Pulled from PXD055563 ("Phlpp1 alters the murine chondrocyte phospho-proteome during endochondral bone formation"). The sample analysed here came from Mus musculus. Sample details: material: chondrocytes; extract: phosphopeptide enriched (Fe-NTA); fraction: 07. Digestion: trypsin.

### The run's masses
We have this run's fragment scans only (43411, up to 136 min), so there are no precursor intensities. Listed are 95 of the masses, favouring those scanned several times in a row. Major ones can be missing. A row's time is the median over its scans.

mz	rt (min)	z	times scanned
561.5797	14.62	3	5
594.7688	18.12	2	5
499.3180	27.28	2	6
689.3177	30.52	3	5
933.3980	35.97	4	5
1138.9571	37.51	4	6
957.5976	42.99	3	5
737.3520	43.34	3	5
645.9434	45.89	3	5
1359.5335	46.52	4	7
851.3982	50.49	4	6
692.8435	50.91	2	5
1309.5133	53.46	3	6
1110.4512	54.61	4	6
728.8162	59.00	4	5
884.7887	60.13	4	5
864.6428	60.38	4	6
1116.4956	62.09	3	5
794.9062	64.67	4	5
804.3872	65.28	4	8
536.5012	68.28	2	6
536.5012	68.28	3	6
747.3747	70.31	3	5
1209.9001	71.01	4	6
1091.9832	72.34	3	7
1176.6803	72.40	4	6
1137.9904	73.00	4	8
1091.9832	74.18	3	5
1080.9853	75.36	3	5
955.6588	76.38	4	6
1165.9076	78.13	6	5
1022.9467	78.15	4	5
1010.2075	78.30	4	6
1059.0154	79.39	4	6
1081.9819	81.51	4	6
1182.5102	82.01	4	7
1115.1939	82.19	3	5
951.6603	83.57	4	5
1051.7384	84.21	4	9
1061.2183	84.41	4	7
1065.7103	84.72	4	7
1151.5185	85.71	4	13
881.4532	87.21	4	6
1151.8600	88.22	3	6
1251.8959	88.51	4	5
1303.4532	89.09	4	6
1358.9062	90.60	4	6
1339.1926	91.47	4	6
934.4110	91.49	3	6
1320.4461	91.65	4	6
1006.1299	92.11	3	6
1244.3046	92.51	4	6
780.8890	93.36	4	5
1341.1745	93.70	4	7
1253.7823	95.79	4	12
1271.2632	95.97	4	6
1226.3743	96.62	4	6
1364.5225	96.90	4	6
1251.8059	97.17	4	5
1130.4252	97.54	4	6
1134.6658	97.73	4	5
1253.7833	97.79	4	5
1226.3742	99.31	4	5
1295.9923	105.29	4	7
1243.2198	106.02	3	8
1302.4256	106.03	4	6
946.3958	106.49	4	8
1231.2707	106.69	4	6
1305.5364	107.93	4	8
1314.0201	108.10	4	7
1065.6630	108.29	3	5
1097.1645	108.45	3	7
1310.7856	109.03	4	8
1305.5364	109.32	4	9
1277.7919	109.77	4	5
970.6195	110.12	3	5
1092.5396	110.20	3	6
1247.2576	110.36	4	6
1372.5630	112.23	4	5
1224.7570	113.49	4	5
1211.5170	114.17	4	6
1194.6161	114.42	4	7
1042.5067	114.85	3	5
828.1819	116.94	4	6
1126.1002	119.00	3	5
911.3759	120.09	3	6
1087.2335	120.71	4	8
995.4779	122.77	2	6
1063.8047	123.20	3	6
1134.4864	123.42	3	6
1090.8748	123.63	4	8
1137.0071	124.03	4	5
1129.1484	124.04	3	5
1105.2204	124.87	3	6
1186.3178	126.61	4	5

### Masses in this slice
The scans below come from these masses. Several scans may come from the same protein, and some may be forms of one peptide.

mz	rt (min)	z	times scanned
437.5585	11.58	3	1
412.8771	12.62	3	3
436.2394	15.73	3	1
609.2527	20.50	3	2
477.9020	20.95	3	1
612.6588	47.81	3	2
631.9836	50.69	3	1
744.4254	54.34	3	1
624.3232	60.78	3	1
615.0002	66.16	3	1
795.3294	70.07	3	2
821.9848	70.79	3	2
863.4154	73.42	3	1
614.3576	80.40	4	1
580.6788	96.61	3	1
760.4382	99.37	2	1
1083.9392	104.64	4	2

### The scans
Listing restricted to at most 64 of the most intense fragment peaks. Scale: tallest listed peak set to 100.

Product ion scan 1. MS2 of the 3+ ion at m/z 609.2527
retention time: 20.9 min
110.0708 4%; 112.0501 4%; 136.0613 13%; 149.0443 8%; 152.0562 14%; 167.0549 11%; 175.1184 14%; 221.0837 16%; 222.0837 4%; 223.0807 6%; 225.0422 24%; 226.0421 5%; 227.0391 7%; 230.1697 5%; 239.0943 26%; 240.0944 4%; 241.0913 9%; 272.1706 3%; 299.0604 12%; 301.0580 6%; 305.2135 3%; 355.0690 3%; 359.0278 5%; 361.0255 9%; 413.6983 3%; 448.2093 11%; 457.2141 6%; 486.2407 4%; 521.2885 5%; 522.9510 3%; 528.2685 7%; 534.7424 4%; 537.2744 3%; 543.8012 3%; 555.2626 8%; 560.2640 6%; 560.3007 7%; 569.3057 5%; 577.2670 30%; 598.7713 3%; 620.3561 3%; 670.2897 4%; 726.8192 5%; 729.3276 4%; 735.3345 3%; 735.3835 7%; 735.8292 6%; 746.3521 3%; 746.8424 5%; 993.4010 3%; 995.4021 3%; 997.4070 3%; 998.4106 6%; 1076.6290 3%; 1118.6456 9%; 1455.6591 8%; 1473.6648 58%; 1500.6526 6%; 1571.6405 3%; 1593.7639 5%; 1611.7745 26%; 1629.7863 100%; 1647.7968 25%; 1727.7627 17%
Suggested sequence: [+304.2071]-ESVDS[+79.9663]RDS[+79.9663]SHSR (high, 85%)
From: Thyroid hormone receptor-associated protein 3 (Thrap3, Q569Z6)
Interpreted peaks: [(175.1184, "y1"), (486.2407, "y4"), (521.2885, "b2"), (620.3561, "b3"), (735.3835, "b4"), (555.2626, "y5-H3PO4"), (670.2897, "y6-H3PO4"), (413.6983, "y7-H3PO4 2+"), (110.0708, "imm H"), (305.2135, "intact tag")]

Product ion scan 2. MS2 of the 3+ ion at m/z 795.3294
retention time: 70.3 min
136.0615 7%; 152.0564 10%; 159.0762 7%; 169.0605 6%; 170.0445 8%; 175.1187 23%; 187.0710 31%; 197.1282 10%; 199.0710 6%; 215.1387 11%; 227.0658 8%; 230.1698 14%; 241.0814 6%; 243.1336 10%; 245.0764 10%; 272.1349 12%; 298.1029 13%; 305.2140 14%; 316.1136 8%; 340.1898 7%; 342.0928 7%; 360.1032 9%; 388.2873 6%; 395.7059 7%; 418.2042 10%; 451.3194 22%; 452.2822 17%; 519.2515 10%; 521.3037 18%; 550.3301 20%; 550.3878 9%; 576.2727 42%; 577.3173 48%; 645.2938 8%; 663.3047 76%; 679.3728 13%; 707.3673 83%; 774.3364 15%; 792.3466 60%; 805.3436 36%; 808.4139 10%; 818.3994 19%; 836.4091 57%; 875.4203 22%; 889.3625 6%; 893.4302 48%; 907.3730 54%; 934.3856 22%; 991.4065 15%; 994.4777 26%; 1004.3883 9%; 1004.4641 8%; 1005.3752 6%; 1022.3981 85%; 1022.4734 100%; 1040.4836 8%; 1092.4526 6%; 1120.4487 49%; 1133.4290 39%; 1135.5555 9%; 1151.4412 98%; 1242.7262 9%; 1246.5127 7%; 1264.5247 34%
Suggested sequence: [+304.2071]-FS[+79.9663]GEEGEIEDDESGTENR (very high, 99%)
From: Thyroid hormone receptor-associated protein 3 (Thrap3, Q569Z6)
Interpreted peaks: [(175.1187, "y1"), (418.2042, "y3"), (519.2515, "y4"), (576.2727, "y5"), (663.3047, "y6"), (792.3466, "y7"), (907.3730, "y8"), (1022.3981, "y9"), (1151.4412, "y10"), (1264.5247, "y11"), (452.2822, "b1"), (805.3436, "b4"), (934.3856, "b5"), (991.4065, "b6"), (1120.4487, "b7"), (272.1349, "y2-NH3"), (645.2938, "y6-H2O"), (774.3364, "y7-H2O"), (889.3625, "y8-H2O"), (1004.3883, "y9-H2O"), (1005.3752, "y9-NH3"), (1133.4290, "y10-H2O"), (1246.5127, "y11-H2O"), (521.3037, "b2-H3PO4"), (707.3673, "b4-H3PO4"), (836.4091, "b5-H3PO4"), (893.4302, "b6-H3PO4"), (1022.4734, "b7-H3PO4"), (1135.5555, "b8-H3PO4"), (1092.4526, "a7"), (159.0762, "internal GT"), (169.0605, "internal GE-H2O"), (187.0710, "internal GE"), (215.1387, "internal EI-CO"), (227.0658, "internal ED-H2O"), (243.1336, "internal EI"), (245.0764, "internal ED"), (298.1029, "internal GEE-H2O"), (316.1136, "internal GEE"), (342.0928, "internal EDD-H2O"), (360.1032, "internal EDD"), (305.2140, "intact tag")]

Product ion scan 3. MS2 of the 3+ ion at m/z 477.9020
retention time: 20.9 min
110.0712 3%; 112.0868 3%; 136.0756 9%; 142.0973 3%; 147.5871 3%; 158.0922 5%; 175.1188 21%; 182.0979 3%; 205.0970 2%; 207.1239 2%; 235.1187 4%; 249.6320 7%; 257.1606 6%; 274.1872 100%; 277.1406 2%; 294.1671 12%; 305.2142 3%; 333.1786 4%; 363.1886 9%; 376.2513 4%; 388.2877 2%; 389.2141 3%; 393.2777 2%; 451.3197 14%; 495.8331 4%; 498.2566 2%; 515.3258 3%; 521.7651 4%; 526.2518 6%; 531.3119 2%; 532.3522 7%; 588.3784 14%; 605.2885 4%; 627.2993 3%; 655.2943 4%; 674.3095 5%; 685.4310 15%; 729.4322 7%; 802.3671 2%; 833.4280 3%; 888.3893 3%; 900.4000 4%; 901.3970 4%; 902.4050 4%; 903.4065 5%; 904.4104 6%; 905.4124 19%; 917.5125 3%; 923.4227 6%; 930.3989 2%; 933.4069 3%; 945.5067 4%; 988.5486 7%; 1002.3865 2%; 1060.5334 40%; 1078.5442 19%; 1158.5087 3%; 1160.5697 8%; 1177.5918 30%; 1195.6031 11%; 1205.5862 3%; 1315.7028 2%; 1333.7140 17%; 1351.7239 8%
Suggested sequence: [+304.2071]-ARQS[+79.9663]SEDVR (very high, 98%)
From: Ephrin type-A receptor 2 (Epha2, Q03145)
Interpreted peaks: [(175.1188, "y1"), (274.1872, "y2"), (389.2141, "y3"), (605.2885, "y5"), (376.2513, "b1"), (532.3522, "b2"), (1158.5087, "b7"), (158.0922, "y1-NH3"), (257.1606, "y2-NH3"), (674.3095, "y6-H3PO4"), (802.3671, "y7-H3PO4"), (515.3258, "b2-NH3"), (729.4322, "b4-H3PO4"), (945.5067, "b6-H3PO4"), (1060.5334, "b7-H3PO4"), (112.0868, "imm R-NH3"), (305.2142, "intact tag")]

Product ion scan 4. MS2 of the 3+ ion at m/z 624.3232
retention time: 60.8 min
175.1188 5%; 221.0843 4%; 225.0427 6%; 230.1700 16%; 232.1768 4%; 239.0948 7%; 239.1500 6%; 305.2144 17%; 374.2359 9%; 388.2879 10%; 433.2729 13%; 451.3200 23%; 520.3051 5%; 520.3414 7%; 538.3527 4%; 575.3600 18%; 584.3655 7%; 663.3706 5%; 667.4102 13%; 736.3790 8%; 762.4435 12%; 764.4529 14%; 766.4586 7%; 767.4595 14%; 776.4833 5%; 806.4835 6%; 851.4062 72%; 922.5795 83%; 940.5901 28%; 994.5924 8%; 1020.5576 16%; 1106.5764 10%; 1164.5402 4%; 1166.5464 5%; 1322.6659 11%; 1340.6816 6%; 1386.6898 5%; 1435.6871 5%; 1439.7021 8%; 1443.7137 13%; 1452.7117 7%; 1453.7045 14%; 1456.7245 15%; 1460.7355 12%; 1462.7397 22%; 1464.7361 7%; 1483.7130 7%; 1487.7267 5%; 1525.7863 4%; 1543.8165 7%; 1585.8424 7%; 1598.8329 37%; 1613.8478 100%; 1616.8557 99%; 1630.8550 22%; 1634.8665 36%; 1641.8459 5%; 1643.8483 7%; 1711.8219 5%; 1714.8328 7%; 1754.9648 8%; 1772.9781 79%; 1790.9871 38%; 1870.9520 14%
Suggested sequence: [+304.2071]-QSSEDVRFS[+79.9663]K[+304.2071] (very high, 99%)
From: Ephrin type-A receptor 2 (Epha2, Q03145)
Interpreted peaks: [(451.3200, "y1"), (1020.5576, "y5"), (433.2729, "b1"), (520.3051, "b2"), (736.3790, "b4"), (851.4062, "b5"), (1106.5764, "b7"), (520.3414, "y2-H3PO4"), (667.4102, "y3-H3PO4"), (922.5795, "y5-H3PO4"), (1322.6659, "b9-H3PO4"), (1870.9520, "p"), (305.2144, "intact tag")]

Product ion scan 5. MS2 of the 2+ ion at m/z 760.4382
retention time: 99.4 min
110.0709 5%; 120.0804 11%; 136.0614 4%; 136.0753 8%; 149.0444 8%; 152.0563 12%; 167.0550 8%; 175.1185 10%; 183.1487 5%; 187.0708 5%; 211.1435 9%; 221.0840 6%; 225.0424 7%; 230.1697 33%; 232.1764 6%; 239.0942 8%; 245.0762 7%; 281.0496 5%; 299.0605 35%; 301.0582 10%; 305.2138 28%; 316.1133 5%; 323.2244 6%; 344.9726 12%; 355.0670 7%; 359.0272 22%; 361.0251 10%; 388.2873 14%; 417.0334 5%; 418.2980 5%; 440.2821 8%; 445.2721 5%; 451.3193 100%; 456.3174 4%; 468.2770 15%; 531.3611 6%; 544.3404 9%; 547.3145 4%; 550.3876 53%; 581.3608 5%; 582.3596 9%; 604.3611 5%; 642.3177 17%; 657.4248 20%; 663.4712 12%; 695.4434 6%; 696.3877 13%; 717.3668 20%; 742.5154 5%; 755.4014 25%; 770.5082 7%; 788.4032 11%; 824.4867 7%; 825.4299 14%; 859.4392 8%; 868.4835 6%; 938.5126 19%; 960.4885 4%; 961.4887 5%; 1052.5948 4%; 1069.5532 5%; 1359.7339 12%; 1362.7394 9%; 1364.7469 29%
Suggested sequence: [+304.2071]-YLDELMK[+304.2071] (very high, 99%)
From: Ras GTPase-activating-like protein IQGAP1 (Iqgap1, Q9JKF1)
Interpreted peaks: [(451.3193, "y1"), (582.3596, "y2"), (695.4434, "y3"), (824.4867, "y4"), (1052.5948, "y6"), (468.2770, "b1"), (581.3608, "b2"), (696.3877, "b3"), (825.4299, "b4"), (938.5126, "b5"), (1069.5532, "b6"), (440.2821, "a1"), (136.0753, "imm Y"), (305.2138, "intact tag")]

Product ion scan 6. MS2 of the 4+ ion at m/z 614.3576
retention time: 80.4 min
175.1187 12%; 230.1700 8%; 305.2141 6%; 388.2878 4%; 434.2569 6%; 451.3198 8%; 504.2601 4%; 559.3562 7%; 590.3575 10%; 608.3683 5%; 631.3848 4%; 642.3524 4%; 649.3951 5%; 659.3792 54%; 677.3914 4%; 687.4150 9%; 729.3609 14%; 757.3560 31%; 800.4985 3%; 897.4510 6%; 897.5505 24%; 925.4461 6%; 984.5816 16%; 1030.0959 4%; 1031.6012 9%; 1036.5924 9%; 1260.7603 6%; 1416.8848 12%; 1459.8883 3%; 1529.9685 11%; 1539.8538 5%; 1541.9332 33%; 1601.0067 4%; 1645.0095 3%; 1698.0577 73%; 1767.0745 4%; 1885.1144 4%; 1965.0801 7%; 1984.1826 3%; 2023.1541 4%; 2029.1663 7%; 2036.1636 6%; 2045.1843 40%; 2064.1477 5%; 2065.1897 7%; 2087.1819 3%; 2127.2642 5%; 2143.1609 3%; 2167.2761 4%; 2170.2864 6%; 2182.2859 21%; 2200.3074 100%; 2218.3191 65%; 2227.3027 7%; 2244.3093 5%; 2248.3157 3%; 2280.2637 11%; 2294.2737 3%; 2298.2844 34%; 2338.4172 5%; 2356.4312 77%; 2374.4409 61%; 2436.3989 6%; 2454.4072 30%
Suggested sequence: [+304.2071]-ERS[+79.9663]PALK[+304.2071]SPLQSVVVR (very high, 99%)
From: Thyroid hormone receptor-associated protein 3 (Thrap3, Q569Z6)
Interpreted peaks: [(175.1187, "y1"), (559.3562, "y5"), (687.4150, "y6"), (800.4985, "y7"), (897.5505, "y8"), (984.5816, "y9"), (1416.8848, "y10"), (1529.9685, "y11"), (1601.0067, "y12"), (1698.0577, "y13"), (434.2569, "b1"), (590.3575, "b2"), (757.3560, "b3"), (925.4461, "b5"), (1767.0745, "y14-H3PO4"), (659.3792, "b3-H3PO4"), (1459.8883, "b8-H3PO4"), (1539.8538, "b8-H2O"), (1885.1144, "b12-H3PO4"), (1965.0801, "b12-H2O"), (1984.1826, "b13-H3PO4"), (2064.1477, "b13-H2O"), (729.3609, "a3"), (897.4510, "a5"), (2454.4072, "p"), (305.2141, "intact tag")]

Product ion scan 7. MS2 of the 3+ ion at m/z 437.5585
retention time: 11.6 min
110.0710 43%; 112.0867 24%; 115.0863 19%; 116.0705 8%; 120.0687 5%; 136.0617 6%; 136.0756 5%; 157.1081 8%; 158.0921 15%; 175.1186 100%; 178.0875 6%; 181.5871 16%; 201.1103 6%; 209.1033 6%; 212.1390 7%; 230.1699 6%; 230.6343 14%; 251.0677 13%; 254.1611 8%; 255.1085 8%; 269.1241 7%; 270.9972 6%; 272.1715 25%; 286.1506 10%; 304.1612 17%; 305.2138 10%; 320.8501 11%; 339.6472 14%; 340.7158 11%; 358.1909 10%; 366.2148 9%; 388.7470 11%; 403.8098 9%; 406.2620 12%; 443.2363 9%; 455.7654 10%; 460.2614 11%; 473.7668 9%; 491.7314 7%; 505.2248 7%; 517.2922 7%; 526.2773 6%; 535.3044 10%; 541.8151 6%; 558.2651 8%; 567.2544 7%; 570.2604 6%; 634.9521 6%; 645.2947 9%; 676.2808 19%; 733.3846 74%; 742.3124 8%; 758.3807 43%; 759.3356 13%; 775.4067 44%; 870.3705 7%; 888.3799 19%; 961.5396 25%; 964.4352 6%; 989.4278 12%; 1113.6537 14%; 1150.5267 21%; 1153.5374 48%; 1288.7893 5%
Suggested sequence: [+304.2071]-TENSDRER (high, 95%)
From: Ras GTPase-activating-like protein IQGAP1 (Iqgap1, Q9JKF1)
Interpreted peaks: [(175.1186, "y1"), (304.1612, "y2"), (460.2614, "y3"), (230.6343, "y3 2+"), (406.2620, "b1"), (535.3044, "b2"), (157.1081, "y1-H2O"), (158.0921, "y1-NH3"), (286.1506, "y2-H2O"), (443.2363, "y3-NH3"), (558.2651, "y4-NH3"), (645.2947, "y5-NH3"), (759.3356, "y6-NH3"), (888.3799, "y7-NH3"), (517.2922, "b2-H2O"), (112.0867, "imm R-NH3"), (305.2138, "intact tag")]

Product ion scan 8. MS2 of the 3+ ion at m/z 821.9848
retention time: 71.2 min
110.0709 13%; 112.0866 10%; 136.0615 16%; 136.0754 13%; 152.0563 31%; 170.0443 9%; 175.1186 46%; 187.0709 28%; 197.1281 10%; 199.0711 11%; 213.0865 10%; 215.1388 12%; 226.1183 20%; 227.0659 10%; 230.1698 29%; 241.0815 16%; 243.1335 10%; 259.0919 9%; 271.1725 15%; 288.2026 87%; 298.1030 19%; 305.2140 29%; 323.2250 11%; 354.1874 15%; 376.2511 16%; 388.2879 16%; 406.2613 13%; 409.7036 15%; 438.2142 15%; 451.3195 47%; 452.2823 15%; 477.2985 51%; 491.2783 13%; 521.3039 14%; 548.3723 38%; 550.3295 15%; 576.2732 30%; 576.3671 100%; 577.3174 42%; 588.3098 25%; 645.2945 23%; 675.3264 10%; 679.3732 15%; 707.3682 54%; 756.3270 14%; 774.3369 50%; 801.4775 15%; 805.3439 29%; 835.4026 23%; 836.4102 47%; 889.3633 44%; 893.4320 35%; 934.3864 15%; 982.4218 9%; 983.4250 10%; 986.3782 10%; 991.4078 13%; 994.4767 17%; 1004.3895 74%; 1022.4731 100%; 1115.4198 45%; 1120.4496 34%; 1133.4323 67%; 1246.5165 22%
Compared with scan 2, the neutral mass is about 79.97 Da heavier. Shared peaks include scan 2's b1, b4, b5, b6, b7, y1 and y5.
Suggested sequence: [+304.2071]-FS[+79.9663]GEEGEIEDDES[+79.9663]GTENR (very high, 98%)
From: Thyroid hormone receptor-associated protein 3 (Thrap3, Q569Z6)
Interpreted peaks: [(175.1186, "y1"), (576.2732, "y5"), (452.2823, "b1"), (805.3439, "b4"), (934.3864, "b5"), (991.4078, "b6"), (1120.4496, "b7"), (645.2945, "y6-H3PO4"), (774.3369, "y7-H3PO4"), (889.3633, "y8-H3PO4"), (1004.3895, "y9-H3PO4"), (1133.4323, "y10-H3PO4"), (1246.5165, "y11-H3PO4"), (521.3039, "b2-H3PO4"), (707.3682, "b4-H3PO4"), (836.4102, "b5-H3PO4"), (893.4320, "b6-H3PO4"), (1022.4731, "b7-H3PO4"), (187.0709, "internal GE"), (215.1388, "internal EI-CO"), (241.0815, "internal EE-H2O"), (243.1335, "internal EI"), (259.0919, "internal EE"), (112.0866, "imm R-NH3"), (305.2140, "intact tag")]

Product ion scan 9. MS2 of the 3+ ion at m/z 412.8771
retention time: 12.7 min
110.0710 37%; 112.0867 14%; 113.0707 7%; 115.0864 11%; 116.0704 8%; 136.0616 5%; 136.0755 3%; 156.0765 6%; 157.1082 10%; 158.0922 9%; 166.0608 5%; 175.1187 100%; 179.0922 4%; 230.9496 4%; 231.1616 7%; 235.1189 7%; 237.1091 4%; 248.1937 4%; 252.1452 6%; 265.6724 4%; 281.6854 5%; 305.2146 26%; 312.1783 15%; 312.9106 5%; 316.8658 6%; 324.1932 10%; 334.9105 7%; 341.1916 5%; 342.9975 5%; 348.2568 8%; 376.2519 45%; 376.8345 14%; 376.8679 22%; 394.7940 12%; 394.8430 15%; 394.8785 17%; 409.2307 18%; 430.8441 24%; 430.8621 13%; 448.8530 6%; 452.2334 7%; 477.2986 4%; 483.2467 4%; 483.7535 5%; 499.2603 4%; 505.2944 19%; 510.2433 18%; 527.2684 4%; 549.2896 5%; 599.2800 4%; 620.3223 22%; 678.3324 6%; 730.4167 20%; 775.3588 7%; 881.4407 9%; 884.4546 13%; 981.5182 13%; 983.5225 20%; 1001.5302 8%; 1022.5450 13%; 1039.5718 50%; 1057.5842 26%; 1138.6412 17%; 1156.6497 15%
Suggested sequence: [+304.2071]-REGT[+79.9663]PHR (very high, 99%)
From: Chromodomain-helicase-DNA-binding protein 9 (Chd9, Q8BYH8)
Interpreted peaks: [(175.1187, "y1"), (312.1783, "y2"), (409.2307, "y3"), (231.1616, "b1 2+"), (324.1932, "b3 2+"), (157.1082, "y1-H2O"), (158.0922, "y1-NH3"), (549.2896, "y5-H3PO4"), (678.3324, "y6-H3PO4"), (730.4167, "b4-H3PO4"), (110.0710, "imm H"), (112.0867, "imm R-NH3"), (305.2146, "intact tag")]

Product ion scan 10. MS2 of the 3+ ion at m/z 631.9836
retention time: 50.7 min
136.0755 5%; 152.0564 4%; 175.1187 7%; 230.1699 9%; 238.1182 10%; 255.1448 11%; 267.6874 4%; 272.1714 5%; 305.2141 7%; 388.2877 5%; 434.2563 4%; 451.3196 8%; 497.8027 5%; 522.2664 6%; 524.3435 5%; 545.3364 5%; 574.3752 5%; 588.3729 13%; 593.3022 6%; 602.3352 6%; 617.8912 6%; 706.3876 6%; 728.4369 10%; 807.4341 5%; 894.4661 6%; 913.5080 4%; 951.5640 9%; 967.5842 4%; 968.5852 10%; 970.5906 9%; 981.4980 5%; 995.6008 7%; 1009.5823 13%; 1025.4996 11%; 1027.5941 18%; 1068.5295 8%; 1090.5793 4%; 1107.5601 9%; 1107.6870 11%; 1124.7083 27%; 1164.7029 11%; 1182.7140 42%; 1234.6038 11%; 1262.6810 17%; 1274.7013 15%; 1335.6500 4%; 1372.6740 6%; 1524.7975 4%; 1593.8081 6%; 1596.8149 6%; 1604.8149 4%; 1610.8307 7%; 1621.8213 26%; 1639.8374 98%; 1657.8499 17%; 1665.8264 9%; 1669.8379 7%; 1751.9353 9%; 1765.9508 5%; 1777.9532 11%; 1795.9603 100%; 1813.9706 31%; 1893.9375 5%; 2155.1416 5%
Suggested sequence: [+304.2071]-RTPS[+79.9663]SSSTLAYSPR (high, 90%)
From: E3 ubiquitin-protein ligase TRAF7 (Traf7, F8WJF7)
Interpreted peaks: [(175.1187, "y1"), (272.1714, "y2"), (522.2664, "y4"), (593.3022, "y5"), (706.3876, "y6"), (807.4341, "y7"), (894.4661, "y8"), (981.4980, "y9"), (1068.5295, "y10"), (1372.6740, "b10"), (255.1448, "y2-NH3"), (1234.6038, "y12-H3PO4"), (1335.6500, "y13-H3PO4"), (545.3364, "b2-NH3"), (728.4369, "b4-H3PO4"), (1090.5793, "b8-H3PO4"), (602.3352, "b9-H3PO4 2+"), (1274.7013, "b10-H3PO4"), (1524.7975, "b12-H3PO4"), (1893.9375, "p"), (136.0755, "imm Y"), (305.2141, "intact tag")]

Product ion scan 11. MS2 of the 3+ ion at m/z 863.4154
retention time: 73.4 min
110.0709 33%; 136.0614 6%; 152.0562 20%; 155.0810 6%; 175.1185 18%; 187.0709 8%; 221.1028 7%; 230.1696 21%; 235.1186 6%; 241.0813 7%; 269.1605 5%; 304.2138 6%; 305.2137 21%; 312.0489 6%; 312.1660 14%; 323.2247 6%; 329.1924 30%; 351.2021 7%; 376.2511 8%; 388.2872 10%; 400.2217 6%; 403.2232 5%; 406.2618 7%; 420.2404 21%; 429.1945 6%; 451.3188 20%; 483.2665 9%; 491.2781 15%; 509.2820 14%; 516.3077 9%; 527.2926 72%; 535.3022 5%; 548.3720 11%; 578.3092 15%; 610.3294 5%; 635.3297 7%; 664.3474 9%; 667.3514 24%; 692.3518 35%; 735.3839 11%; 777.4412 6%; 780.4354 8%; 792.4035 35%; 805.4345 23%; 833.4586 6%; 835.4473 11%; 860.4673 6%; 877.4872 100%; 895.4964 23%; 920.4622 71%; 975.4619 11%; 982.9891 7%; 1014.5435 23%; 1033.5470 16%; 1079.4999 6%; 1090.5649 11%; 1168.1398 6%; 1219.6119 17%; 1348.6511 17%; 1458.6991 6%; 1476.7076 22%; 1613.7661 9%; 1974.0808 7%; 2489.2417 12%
Suggested sequence: [+304.2071]-DASGGIDLGEEQHPLGT[+79.9663]PTPGR (high, 95%)
From: Bromodomain adjacent to zinc finger domain protein 2B (Baz2b, A2AUY4)
Interpreted peaks: [(175.1185, "y1"), (329.1924, "y3"), (527.2926, "y5"), (975.4619, "y9"), (420.2404, "b1"), (491.2781, "b2"), (578.3092, "b3"), (635.3297, "b4"), (692.3518, "b5"), (805.4345, "b6"), (920.4622, "b7"), (1033.5470, "b8"), (1090.5649, "b9"), (1219.6119, "b10"), (1348.6511, "b11"), (1476.7076, "b12"), (1613.7661, "b13"), (312.1660, "y3-NH3"), (509.2820, "y5-H2O"), (610.3294, "y6-H3PO4"), (667.3514, "y7-H3PO4"), (780.4354, "y8-H3PO4"), (877.4872, "y9-H3PO4"), (1014.5435, "y10-H3PO4"), (1458.6991, "b12-H2O"), (777.4412, "a6"), (155.0810, "internal PG"), (187.0709, "internal GE"), (235.1186, "internal HP"), (429.1945, "internal LGEE"), (110.0709, "imm H"), (305.2137, "intact tag")]

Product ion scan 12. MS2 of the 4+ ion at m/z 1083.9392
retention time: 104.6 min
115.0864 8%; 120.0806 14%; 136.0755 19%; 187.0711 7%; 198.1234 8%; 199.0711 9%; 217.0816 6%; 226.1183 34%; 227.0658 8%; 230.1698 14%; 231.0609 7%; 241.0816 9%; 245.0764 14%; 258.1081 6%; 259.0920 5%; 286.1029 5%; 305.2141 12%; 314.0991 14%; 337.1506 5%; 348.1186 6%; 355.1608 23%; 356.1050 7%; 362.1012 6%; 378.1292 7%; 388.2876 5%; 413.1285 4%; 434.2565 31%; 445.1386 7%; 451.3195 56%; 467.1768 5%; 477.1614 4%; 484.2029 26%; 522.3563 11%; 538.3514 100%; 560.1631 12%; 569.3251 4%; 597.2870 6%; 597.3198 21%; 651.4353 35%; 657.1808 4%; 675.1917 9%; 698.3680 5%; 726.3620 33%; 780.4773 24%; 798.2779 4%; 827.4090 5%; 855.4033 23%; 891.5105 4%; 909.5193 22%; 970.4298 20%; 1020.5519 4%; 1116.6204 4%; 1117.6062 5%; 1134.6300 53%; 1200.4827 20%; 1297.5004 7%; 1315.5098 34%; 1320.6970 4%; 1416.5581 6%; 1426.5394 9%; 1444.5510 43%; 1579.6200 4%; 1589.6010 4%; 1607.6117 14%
Suggested sequence: [+304.2071]-EYEEDDDDEYDS[+79.9663]EMDDFIEDEGEPQEEISK[+304.2071] (very high, 98%)
From: Protein SPT2 homolog (Spty2d1, Q68FG3)
Interpreted peaks: [(451.3195, "y1"), (538.3514, "y2"), (651.4353, "y3"), (780.4773, "y4"), (909.5193, "y5"), (1134.6300, "y7"), (1320.6970, "y9"), (434.2565, "b1"), (597.3198, "b2"), (726.3620, "b3"), (855.4033, "b4"), (970.4298, "b5"), (1200.4827, "b7"), (1315.5098, "b8"), (1444.5510, "b9"), (1607.6117, "b10"), (891.5105, "y5-H2O"), (1020.5519, "y6-NH3"), (1116.6204, "y7-H2O"), (1117.6062, "y7-NH3"), (1297.5004, "b8-H2O"), (1426.5394, "b9-H2O"), (1589.6010, "b10-H2O"), (569.3251, "a2"), (698.3680, "a3"), (827.4090, "a4"), (1416.5581, "a9"), (1579.6200, "a10"), (187.0711, "internal EG"), (198.1234, "internal PQ-CO"), (217.0816, "internal ED-CO"), (226.1183, "internal PQ"), (227.0658, "internal ED-H2O"), (231.0609, "internal DD"), (241.0816, "internal EE-H2O"), (245.0764, "internal ED"), (258.1081, "internal QE"), (259.0920, "internal EE"), (337.1506, "internal EPQ-H2O"), (355.1608, "internal EPQ"), (362.1012, "internal MDD"), (378.1292, "internal DDF"), (484.2029, "internal EPQE"), (597.2870, "internal PQEEI"), (120.0806, "imm F"), (136.0755, "imm Y"), (305.2141, "intact tag")]

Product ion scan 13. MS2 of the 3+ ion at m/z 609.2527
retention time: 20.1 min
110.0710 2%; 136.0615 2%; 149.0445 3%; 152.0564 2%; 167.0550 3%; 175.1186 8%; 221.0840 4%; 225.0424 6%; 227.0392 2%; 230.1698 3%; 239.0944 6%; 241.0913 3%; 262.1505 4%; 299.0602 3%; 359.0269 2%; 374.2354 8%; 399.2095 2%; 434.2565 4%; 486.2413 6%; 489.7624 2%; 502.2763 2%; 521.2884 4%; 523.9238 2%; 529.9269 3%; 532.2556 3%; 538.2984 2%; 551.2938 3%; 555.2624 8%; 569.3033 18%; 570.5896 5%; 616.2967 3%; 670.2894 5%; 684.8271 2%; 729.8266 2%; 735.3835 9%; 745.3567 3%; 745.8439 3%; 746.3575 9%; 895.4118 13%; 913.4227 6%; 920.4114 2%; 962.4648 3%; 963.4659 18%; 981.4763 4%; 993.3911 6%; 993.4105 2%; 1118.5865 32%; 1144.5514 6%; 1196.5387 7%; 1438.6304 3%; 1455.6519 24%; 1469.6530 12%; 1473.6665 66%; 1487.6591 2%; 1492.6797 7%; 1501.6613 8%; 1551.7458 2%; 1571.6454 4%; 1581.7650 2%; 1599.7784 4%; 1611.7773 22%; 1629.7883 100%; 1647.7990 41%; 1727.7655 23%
Same precursor as scan 1. The peaks in common include scan 1's b2, b4, y1 and y4.
Suggested sequence: [+304.2071]-ESVDS[+79.9663]RDS[+79.9663]SHSR (high, 85%)
From: Thyroid hormone receptor-associated protein 3 (Thrap3, Q569Z6)
Interpreted peaks: [(175.1186, "y1"), (262.1505, "y2"), (399.2095, "y3"), (486.2413, "y4"), (434.2565, "b1"), (521.2884, "b2"), (735.3835, "b4"), (555.2624, "y5-H3PO4"), (670.2894, "y6-H3PO4"), (993.3911, "y8-H3PO4"), (110.0710, "imm H")]

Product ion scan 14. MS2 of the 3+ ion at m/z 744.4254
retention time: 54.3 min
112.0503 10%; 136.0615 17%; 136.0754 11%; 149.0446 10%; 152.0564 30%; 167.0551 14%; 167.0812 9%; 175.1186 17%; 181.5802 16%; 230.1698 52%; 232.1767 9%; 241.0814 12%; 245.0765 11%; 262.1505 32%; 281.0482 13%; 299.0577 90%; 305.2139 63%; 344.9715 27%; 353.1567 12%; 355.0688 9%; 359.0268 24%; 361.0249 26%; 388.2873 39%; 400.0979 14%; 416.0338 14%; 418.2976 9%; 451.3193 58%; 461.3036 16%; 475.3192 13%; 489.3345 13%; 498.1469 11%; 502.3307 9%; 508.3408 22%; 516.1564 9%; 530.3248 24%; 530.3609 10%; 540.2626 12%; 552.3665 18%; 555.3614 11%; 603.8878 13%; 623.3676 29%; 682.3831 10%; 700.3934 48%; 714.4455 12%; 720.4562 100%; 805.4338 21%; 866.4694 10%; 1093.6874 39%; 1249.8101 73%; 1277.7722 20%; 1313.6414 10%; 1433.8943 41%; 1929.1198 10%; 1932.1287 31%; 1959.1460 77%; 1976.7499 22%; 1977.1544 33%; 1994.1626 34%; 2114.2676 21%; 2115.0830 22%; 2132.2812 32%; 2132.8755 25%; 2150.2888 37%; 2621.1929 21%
Suggested sequence: [+304.2071]-PQTS[+79.9663]PSPK[+304.2071]PATK[+304.2071] (high, 90%)
From: Adenylyl cyclase-associated protein 1 (Cap1, P40124)
Interpreted peaks: [(451.3193, "y1"), (552.3665, "y2"), (720.4562, "y4"), (1249.8101, "y6"), (1433.8943, "y8"), (530.3248, "b2"), (700.3934, "b4-H3PO4"), (502.3307, "a2"), (714.4455, "internal PSPK[+304.2071]"), (305.2139, "intact tag")]

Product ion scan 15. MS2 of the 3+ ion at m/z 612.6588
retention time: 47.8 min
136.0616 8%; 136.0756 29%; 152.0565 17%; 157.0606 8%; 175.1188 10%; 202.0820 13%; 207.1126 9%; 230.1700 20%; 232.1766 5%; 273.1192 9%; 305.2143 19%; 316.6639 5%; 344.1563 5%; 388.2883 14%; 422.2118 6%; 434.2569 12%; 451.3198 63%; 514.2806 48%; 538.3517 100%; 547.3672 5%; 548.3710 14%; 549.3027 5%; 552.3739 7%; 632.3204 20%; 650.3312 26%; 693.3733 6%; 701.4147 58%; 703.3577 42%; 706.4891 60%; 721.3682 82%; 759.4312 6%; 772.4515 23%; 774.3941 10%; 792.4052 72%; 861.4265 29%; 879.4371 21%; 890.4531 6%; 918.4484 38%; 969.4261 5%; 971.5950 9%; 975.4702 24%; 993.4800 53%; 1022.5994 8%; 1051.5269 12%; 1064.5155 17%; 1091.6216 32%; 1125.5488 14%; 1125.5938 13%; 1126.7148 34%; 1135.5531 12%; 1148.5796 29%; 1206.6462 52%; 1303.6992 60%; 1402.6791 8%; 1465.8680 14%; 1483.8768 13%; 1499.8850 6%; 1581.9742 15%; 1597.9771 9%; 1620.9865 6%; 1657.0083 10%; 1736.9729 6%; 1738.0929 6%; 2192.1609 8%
Suggested sequence: [+304.2071]-EESAASGGAAYSK[+304.2071] (very high, 99%)
From: Thyroid hormone receptor-associated protein 3 (Thrap3, Q569Z6)
Interpreted peaks: [(451.3198, "y1"), (538.3517, "y2"), (701.4147, "y3"), (772.4515, "y4"), (434.2569, "b1"), (650.3312, "b3"), (721.3682, "b4"), (792.4052, "b5"), (879.4371, "b6"), (993.4800, "b8"), (1064.5155, "b9"), (1135.5531, "b10"), (549.3027, "y9-H2O 2+"), (632.3204, "b3-H2O"), (703.3577, "b4-H2O"), (774.3941, "b5-H2O"), (861.4265, "b6-H2O"), (918.4484, "b7-H2O"), (975.4702, "b8-H2O"), (693.3733, "a4"), (202.0820, "internal SGG"), (273.1192, "internal ASGG"), (136.0756, "imm Y"), (305.2143, "intact tag")]

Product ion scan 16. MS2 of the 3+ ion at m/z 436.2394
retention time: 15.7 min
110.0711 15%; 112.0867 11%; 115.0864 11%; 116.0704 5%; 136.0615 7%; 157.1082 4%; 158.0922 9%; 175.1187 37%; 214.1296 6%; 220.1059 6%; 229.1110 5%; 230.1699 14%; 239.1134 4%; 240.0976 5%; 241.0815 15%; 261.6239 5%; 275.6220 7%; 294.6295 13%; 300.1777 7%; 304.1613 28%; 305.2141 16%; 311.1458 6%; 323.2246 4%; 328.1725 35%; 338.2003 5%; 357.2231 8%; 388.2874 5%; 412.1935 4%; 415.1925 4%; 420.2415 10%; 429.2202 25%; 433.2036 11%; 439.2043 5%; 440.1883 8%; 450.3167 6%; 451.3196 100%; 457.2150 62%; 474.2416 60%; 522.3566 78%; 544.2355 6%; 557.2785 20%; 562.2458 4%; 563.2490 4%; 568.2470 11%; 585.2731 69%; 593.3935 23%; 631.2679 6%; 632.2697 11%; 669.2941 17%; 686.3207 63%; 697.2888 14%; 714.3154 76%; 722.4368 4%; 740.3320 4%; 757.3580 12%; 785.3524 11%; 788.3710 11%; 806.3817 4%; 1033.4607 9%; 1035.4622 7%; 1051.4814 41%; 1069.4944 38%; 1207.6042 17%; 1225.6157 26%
Suggested sequence: RGNEQEAAK[+304.2071] (very high, 99%)
From: Thyroid hormone receptor-associated protein 3 (Thrap3, Q569Z6)
Interpreted peaks: [(451.3196, "y1"), (522.3566, "y2"), (593.3935, "y3"), (722.4368, "y4"), (214.1296, "b2"), (328.1725, "b3"), (457.2150, "b4"), (229.1110, "b4 2+"), (585.2731, "b5"), (714.3154, "b6"), (785.3524, "b7"), (311.1458, "b3-NH3"), (439.2043, "b4-H2O"), (440.1883, "b4-NH3"), (220.1059, "b4-H2O 2+"), (568.2470, "b5-NH3"), (697.2888, "b6-NH3"), (300.1777, "a3"), (429.2202, "a4"), (557.2785, "a5"), (686.3207, "a6"), (757.3580, "a7"), (112.0867, "imm R-NH3"), (305.2141, "intact tag")]

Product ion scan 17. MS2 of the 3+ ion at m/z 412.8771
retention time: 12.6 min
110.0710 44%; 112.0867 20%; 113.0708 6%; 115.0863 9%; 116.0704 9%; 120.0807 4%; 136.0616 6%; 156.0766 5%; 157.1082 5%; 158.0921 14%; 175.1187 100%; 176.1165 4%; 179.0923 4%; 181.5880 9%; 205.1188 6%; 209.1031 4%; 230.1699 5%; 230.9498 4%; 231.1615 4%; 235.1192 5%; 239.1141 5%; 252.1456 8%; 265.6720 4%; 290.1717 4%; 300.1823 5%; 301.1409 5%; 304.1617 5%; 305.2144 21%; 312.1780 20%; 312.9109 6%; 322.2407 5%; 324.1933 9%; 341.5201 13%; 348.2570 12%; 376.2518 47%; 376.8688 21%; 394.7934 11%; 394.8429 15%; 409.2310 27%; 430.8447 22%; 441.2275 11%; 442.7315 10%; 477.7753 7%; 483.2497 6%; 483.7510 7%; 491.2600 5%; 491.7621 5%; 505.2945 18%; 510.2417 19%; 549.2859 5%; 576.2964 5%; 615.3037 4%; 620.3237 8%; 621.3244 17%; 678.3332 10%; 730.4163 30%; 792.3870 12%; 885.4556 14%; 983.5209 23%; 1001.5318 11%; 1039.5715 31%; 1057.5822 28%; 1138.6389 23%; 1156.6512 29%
Same precursor as scan 9 and at about the same time. Recurring here: scan 9's b1 2+, b3 2+, y1, y2 and y3.
Suggested sequence: [+304.2071]-REGT[+79.9663]PHR (very high, 99%)
From: Chromodomain-helicase-DNA-binding protein 9 (Chd9, Q8BYH8)
Interpreted peaks: [(175.1187, "y1"), (312.1780, "y2"), (409.2310, "y3"), (205.1188, "y3 2+"), (231.1615, "b1 2+"), (324.1933, "b3 2+"), (157.1082, "y1-H2O"), (158.0921, "y1-NH3"), (549.2859, "y5-H3PO4"), (678.3332, "y6-H3PO4"), (730.4163, "b4-H3PO4"), (110.0710, "imm H"), (112.0867, "imm R-NH3"), (305.2144, "intact tag")]

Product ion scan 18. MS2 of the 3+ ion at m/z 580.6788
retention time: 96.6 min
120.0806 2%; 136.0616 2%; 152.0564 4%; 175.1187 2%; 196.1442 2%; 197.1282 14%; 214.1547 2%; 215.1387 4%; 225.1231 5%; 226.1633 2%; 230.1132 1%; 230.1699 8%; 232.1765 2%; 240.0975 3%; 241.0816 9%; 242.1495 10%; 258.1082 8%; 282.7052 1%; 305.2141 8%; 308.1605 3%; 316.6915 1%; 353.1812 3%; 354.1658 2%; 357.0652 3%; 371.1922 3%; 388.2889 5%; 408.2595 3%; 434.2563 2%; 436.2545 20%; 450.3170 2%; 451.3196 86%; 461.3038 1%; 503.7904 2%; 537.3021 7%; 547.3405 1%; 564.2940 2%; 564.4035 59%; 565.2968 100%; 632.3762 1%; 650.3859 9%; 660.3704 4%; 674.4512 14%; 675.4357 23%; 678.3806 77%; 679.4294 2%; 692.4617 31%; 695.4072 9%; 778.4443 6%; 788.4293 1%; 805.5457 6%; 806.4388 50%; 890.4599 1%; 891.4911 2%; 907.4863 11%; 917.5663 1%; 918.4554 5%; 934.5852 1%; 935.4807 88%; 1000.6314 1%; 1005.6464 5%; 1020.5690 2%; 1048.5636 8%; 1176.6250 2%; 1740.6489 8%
Suggested sequence: [+304.2071]-MELQEIQLK[+304.2071] (low, 50%); [+304.2071]-MEIQEIQLK[+304.2071] (low, 50%)
The sequence fits with Ile and with Leu.
From: Tropomyosin alpha-1 chain (Tpm1, P58771) (or a close relative)
Interpreted peaks (first sequence): [(451.3196, "y1"), (226.1633, "y1 2+"), (564.4035, "y2"), (282.7052, "y2 2+"), (692.4617, "y3"), (805.5457, "y4"), (934.5852, "y5"), (436.2545, "b1"), (565.2968, "b2"), (678.3806, "b3"), (806.4388, "b4"), (935.4807, "b5"), (1048.5636, "b6"), (1176.6250, "b7"), (674.4512, "y3-H2O"), (675.4357, "y3-NH3"), (917.5663, "y5-NH3"), (660.3704, "b3-H2O"), (788.4293, "b4-H2O"), (918.4554, "b5-NH3"), (408.2595, "a1"), (537.3021, "a2"), (650.3859, "a3"), (778.4443, "a4"), (907.4863, "a5"), (1020.5690, "a6"), (214.1547, "internal LQ-CO"), (230.1132, "internal QE-CO"), (240.0975, "internal QE-H2O"), (242.1495, "internal LQ"), (258.1082, "internal QE"), (353.1812, "internal ELQ-H2O"), (371.1922, "internal ELQ"), (305.2141, "intact tag")]

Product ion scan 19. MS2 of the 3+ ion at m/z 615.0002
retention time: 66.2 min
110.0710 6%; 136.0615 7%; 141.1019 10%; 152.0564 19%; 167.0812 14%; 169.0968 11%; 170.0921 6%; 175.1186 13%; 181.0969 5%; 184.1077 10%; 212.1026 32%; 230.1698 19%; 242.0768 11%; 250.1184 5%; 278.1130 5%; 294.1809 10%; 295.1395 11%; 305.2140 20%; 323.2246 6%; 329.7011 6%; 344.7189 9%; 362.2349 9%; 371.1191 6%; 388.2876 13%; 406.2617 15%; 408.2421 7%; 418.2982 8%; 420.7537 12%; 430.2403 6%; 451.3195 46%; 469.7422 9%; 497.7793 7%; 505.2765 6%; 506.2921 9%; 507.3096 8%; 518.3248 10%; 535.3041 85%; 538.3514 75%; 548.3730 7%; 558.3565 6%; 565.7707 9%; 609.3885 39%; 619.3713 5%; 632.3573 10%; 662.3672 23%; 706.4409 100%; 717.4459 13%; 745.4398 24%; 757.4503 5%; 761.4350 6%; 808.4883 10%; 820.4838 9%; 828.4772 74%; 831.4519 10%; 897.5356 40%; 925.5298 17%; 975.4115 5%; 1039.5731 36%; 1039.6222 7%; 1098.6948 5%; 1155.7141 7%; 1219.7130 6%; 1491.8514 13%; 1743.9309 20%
Suggested sequence: [+304.2071]-TEPLT[+79.9663]PNPASK[+304.2071] (very high, 99%)
From: Chromodomain-helicase-DNA-binding protein 9 (Chd9, Q8BYH8)
Interpreted peaks: [(451.3195, "y1"), (538.3514, "y2"), (609.3885, "y3"), (706.4409, "y4"), (820.4838, "y5"), (406.2617, "b1"), (535.3041, "b2"), (632.3573, "b3"), (745.4398, "b4"), (344.7189, "y4-H2O 2+"), (828.4772, "b5-H3PO4"), (925.5298, "b6-H3PO4"), (1039.5731, "b7-H3PO4"), (507.3096, "a2"), (717.4459, "a4"), (141.1019, "internal PA-CO"), (169.0968, "internal PA"), (184.1077, "internal PN-CO"), (212.1026, "internal PN"), (305.2140, "intact tag")]

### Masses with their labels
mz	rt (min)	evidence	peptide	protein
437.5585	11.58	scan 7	[+304.2071]-TENSDRER	Iqgap1
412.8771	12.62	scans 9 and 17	[+304.2071]-REGT[+79.9663]PHR	Chd9
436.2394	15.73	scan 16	RGNEQEAAK[+304.2071]	Thrap3
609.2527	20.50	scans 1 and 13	[+304.2071]-ESVDS[+79.9663]RDS[+79.9663]SHSR	Thrap3
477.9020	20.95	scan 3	[+304.2071]-ARQS[+79.9663]SEDVR	Epha2
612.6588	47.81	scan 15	[+304.2071]-EESAASGGAAYSK[+304.2071]	Thrap3
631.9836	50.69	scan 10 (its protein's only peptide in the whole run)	[+304.2071]-RTPS[+79.9663]SSSTLAYSPR	Traf7 (rests on one peptide)
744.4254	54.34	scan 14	[+304.2071]-PQTS[+79.9663]PSPK[+304.2071]PATK[+304.2071]	Cap1
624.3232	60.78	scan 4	[+304.2071]-QSSEDVRFS[+79.9663]K[+304.2071]	Epha2
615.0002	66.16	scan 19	[+304.2071]-TEPLT[+79.9663]PNPASK[+304.2071]	Chd9
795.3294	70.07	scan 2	[+304.2071]-FS[+79.9663]GEEGEIEDDESGTENR	Thrap3
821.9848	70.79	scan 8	[+304.2071]-FS[+79.9663]GEEGEIEDDES[+79.9663]GTENR	Thrap3
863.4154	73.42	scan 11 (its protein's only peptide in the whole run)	[+304.2071]-DASGGIDLGEEQHPLGT[+79.9663]PTPGR	Baz2b (rests on one peptide)
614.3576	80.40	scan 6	[+304.2071]-ERS[+79.9663]PALK[+304.2071]SPLQSVVVR	Thrap3
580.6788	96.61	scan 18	[+304.2071]-MELQEIQLK[+304.2071] (I or L uncertain)	Tpm1 (or a close relative)
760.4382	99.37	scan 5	[+304.2071]-YLDELMK[+304.2071]	Iqgap1
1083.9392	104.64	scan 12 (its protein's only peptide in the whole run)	[+304.2071]-EYEEDDDDEYDS[+79.9663]EMDDFIEDEGEPQEEISK[+304.2071]	Spty2d1 (rests on one peptide)

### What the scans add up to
- Scans 1, 2, 6, 8, 13, 15 and 16: 5 peptides of Thyroid hormone receptor-associated protein 3 (Thrap3, Q569Z6). These scans cover residues 246-261, 334-346, 657-665, 736-747 and 923-940 of its 951 residues.
- Scans 3 and 4: 2 peptides of Ephrin type-A receptor 2 (Epha2, Q03145). These scans cover residues 568-579 of its 977 residues.
- Scans 5 and 7: 2 peptides of Ras GTPase-activating-like protein IQGAP1 (Iqgap1, Q9JKF1). These scans cover residues 277-284 and 497-503 of its 1657 residues.
- Scans 9, 17 and 19: 2 peptides of Chromodomain-helicase-DNA-binding protein 9 (Chd9, Q8BYH8). These scans cover residues 2108-2118 and 2205-2211 of its 2885 residues.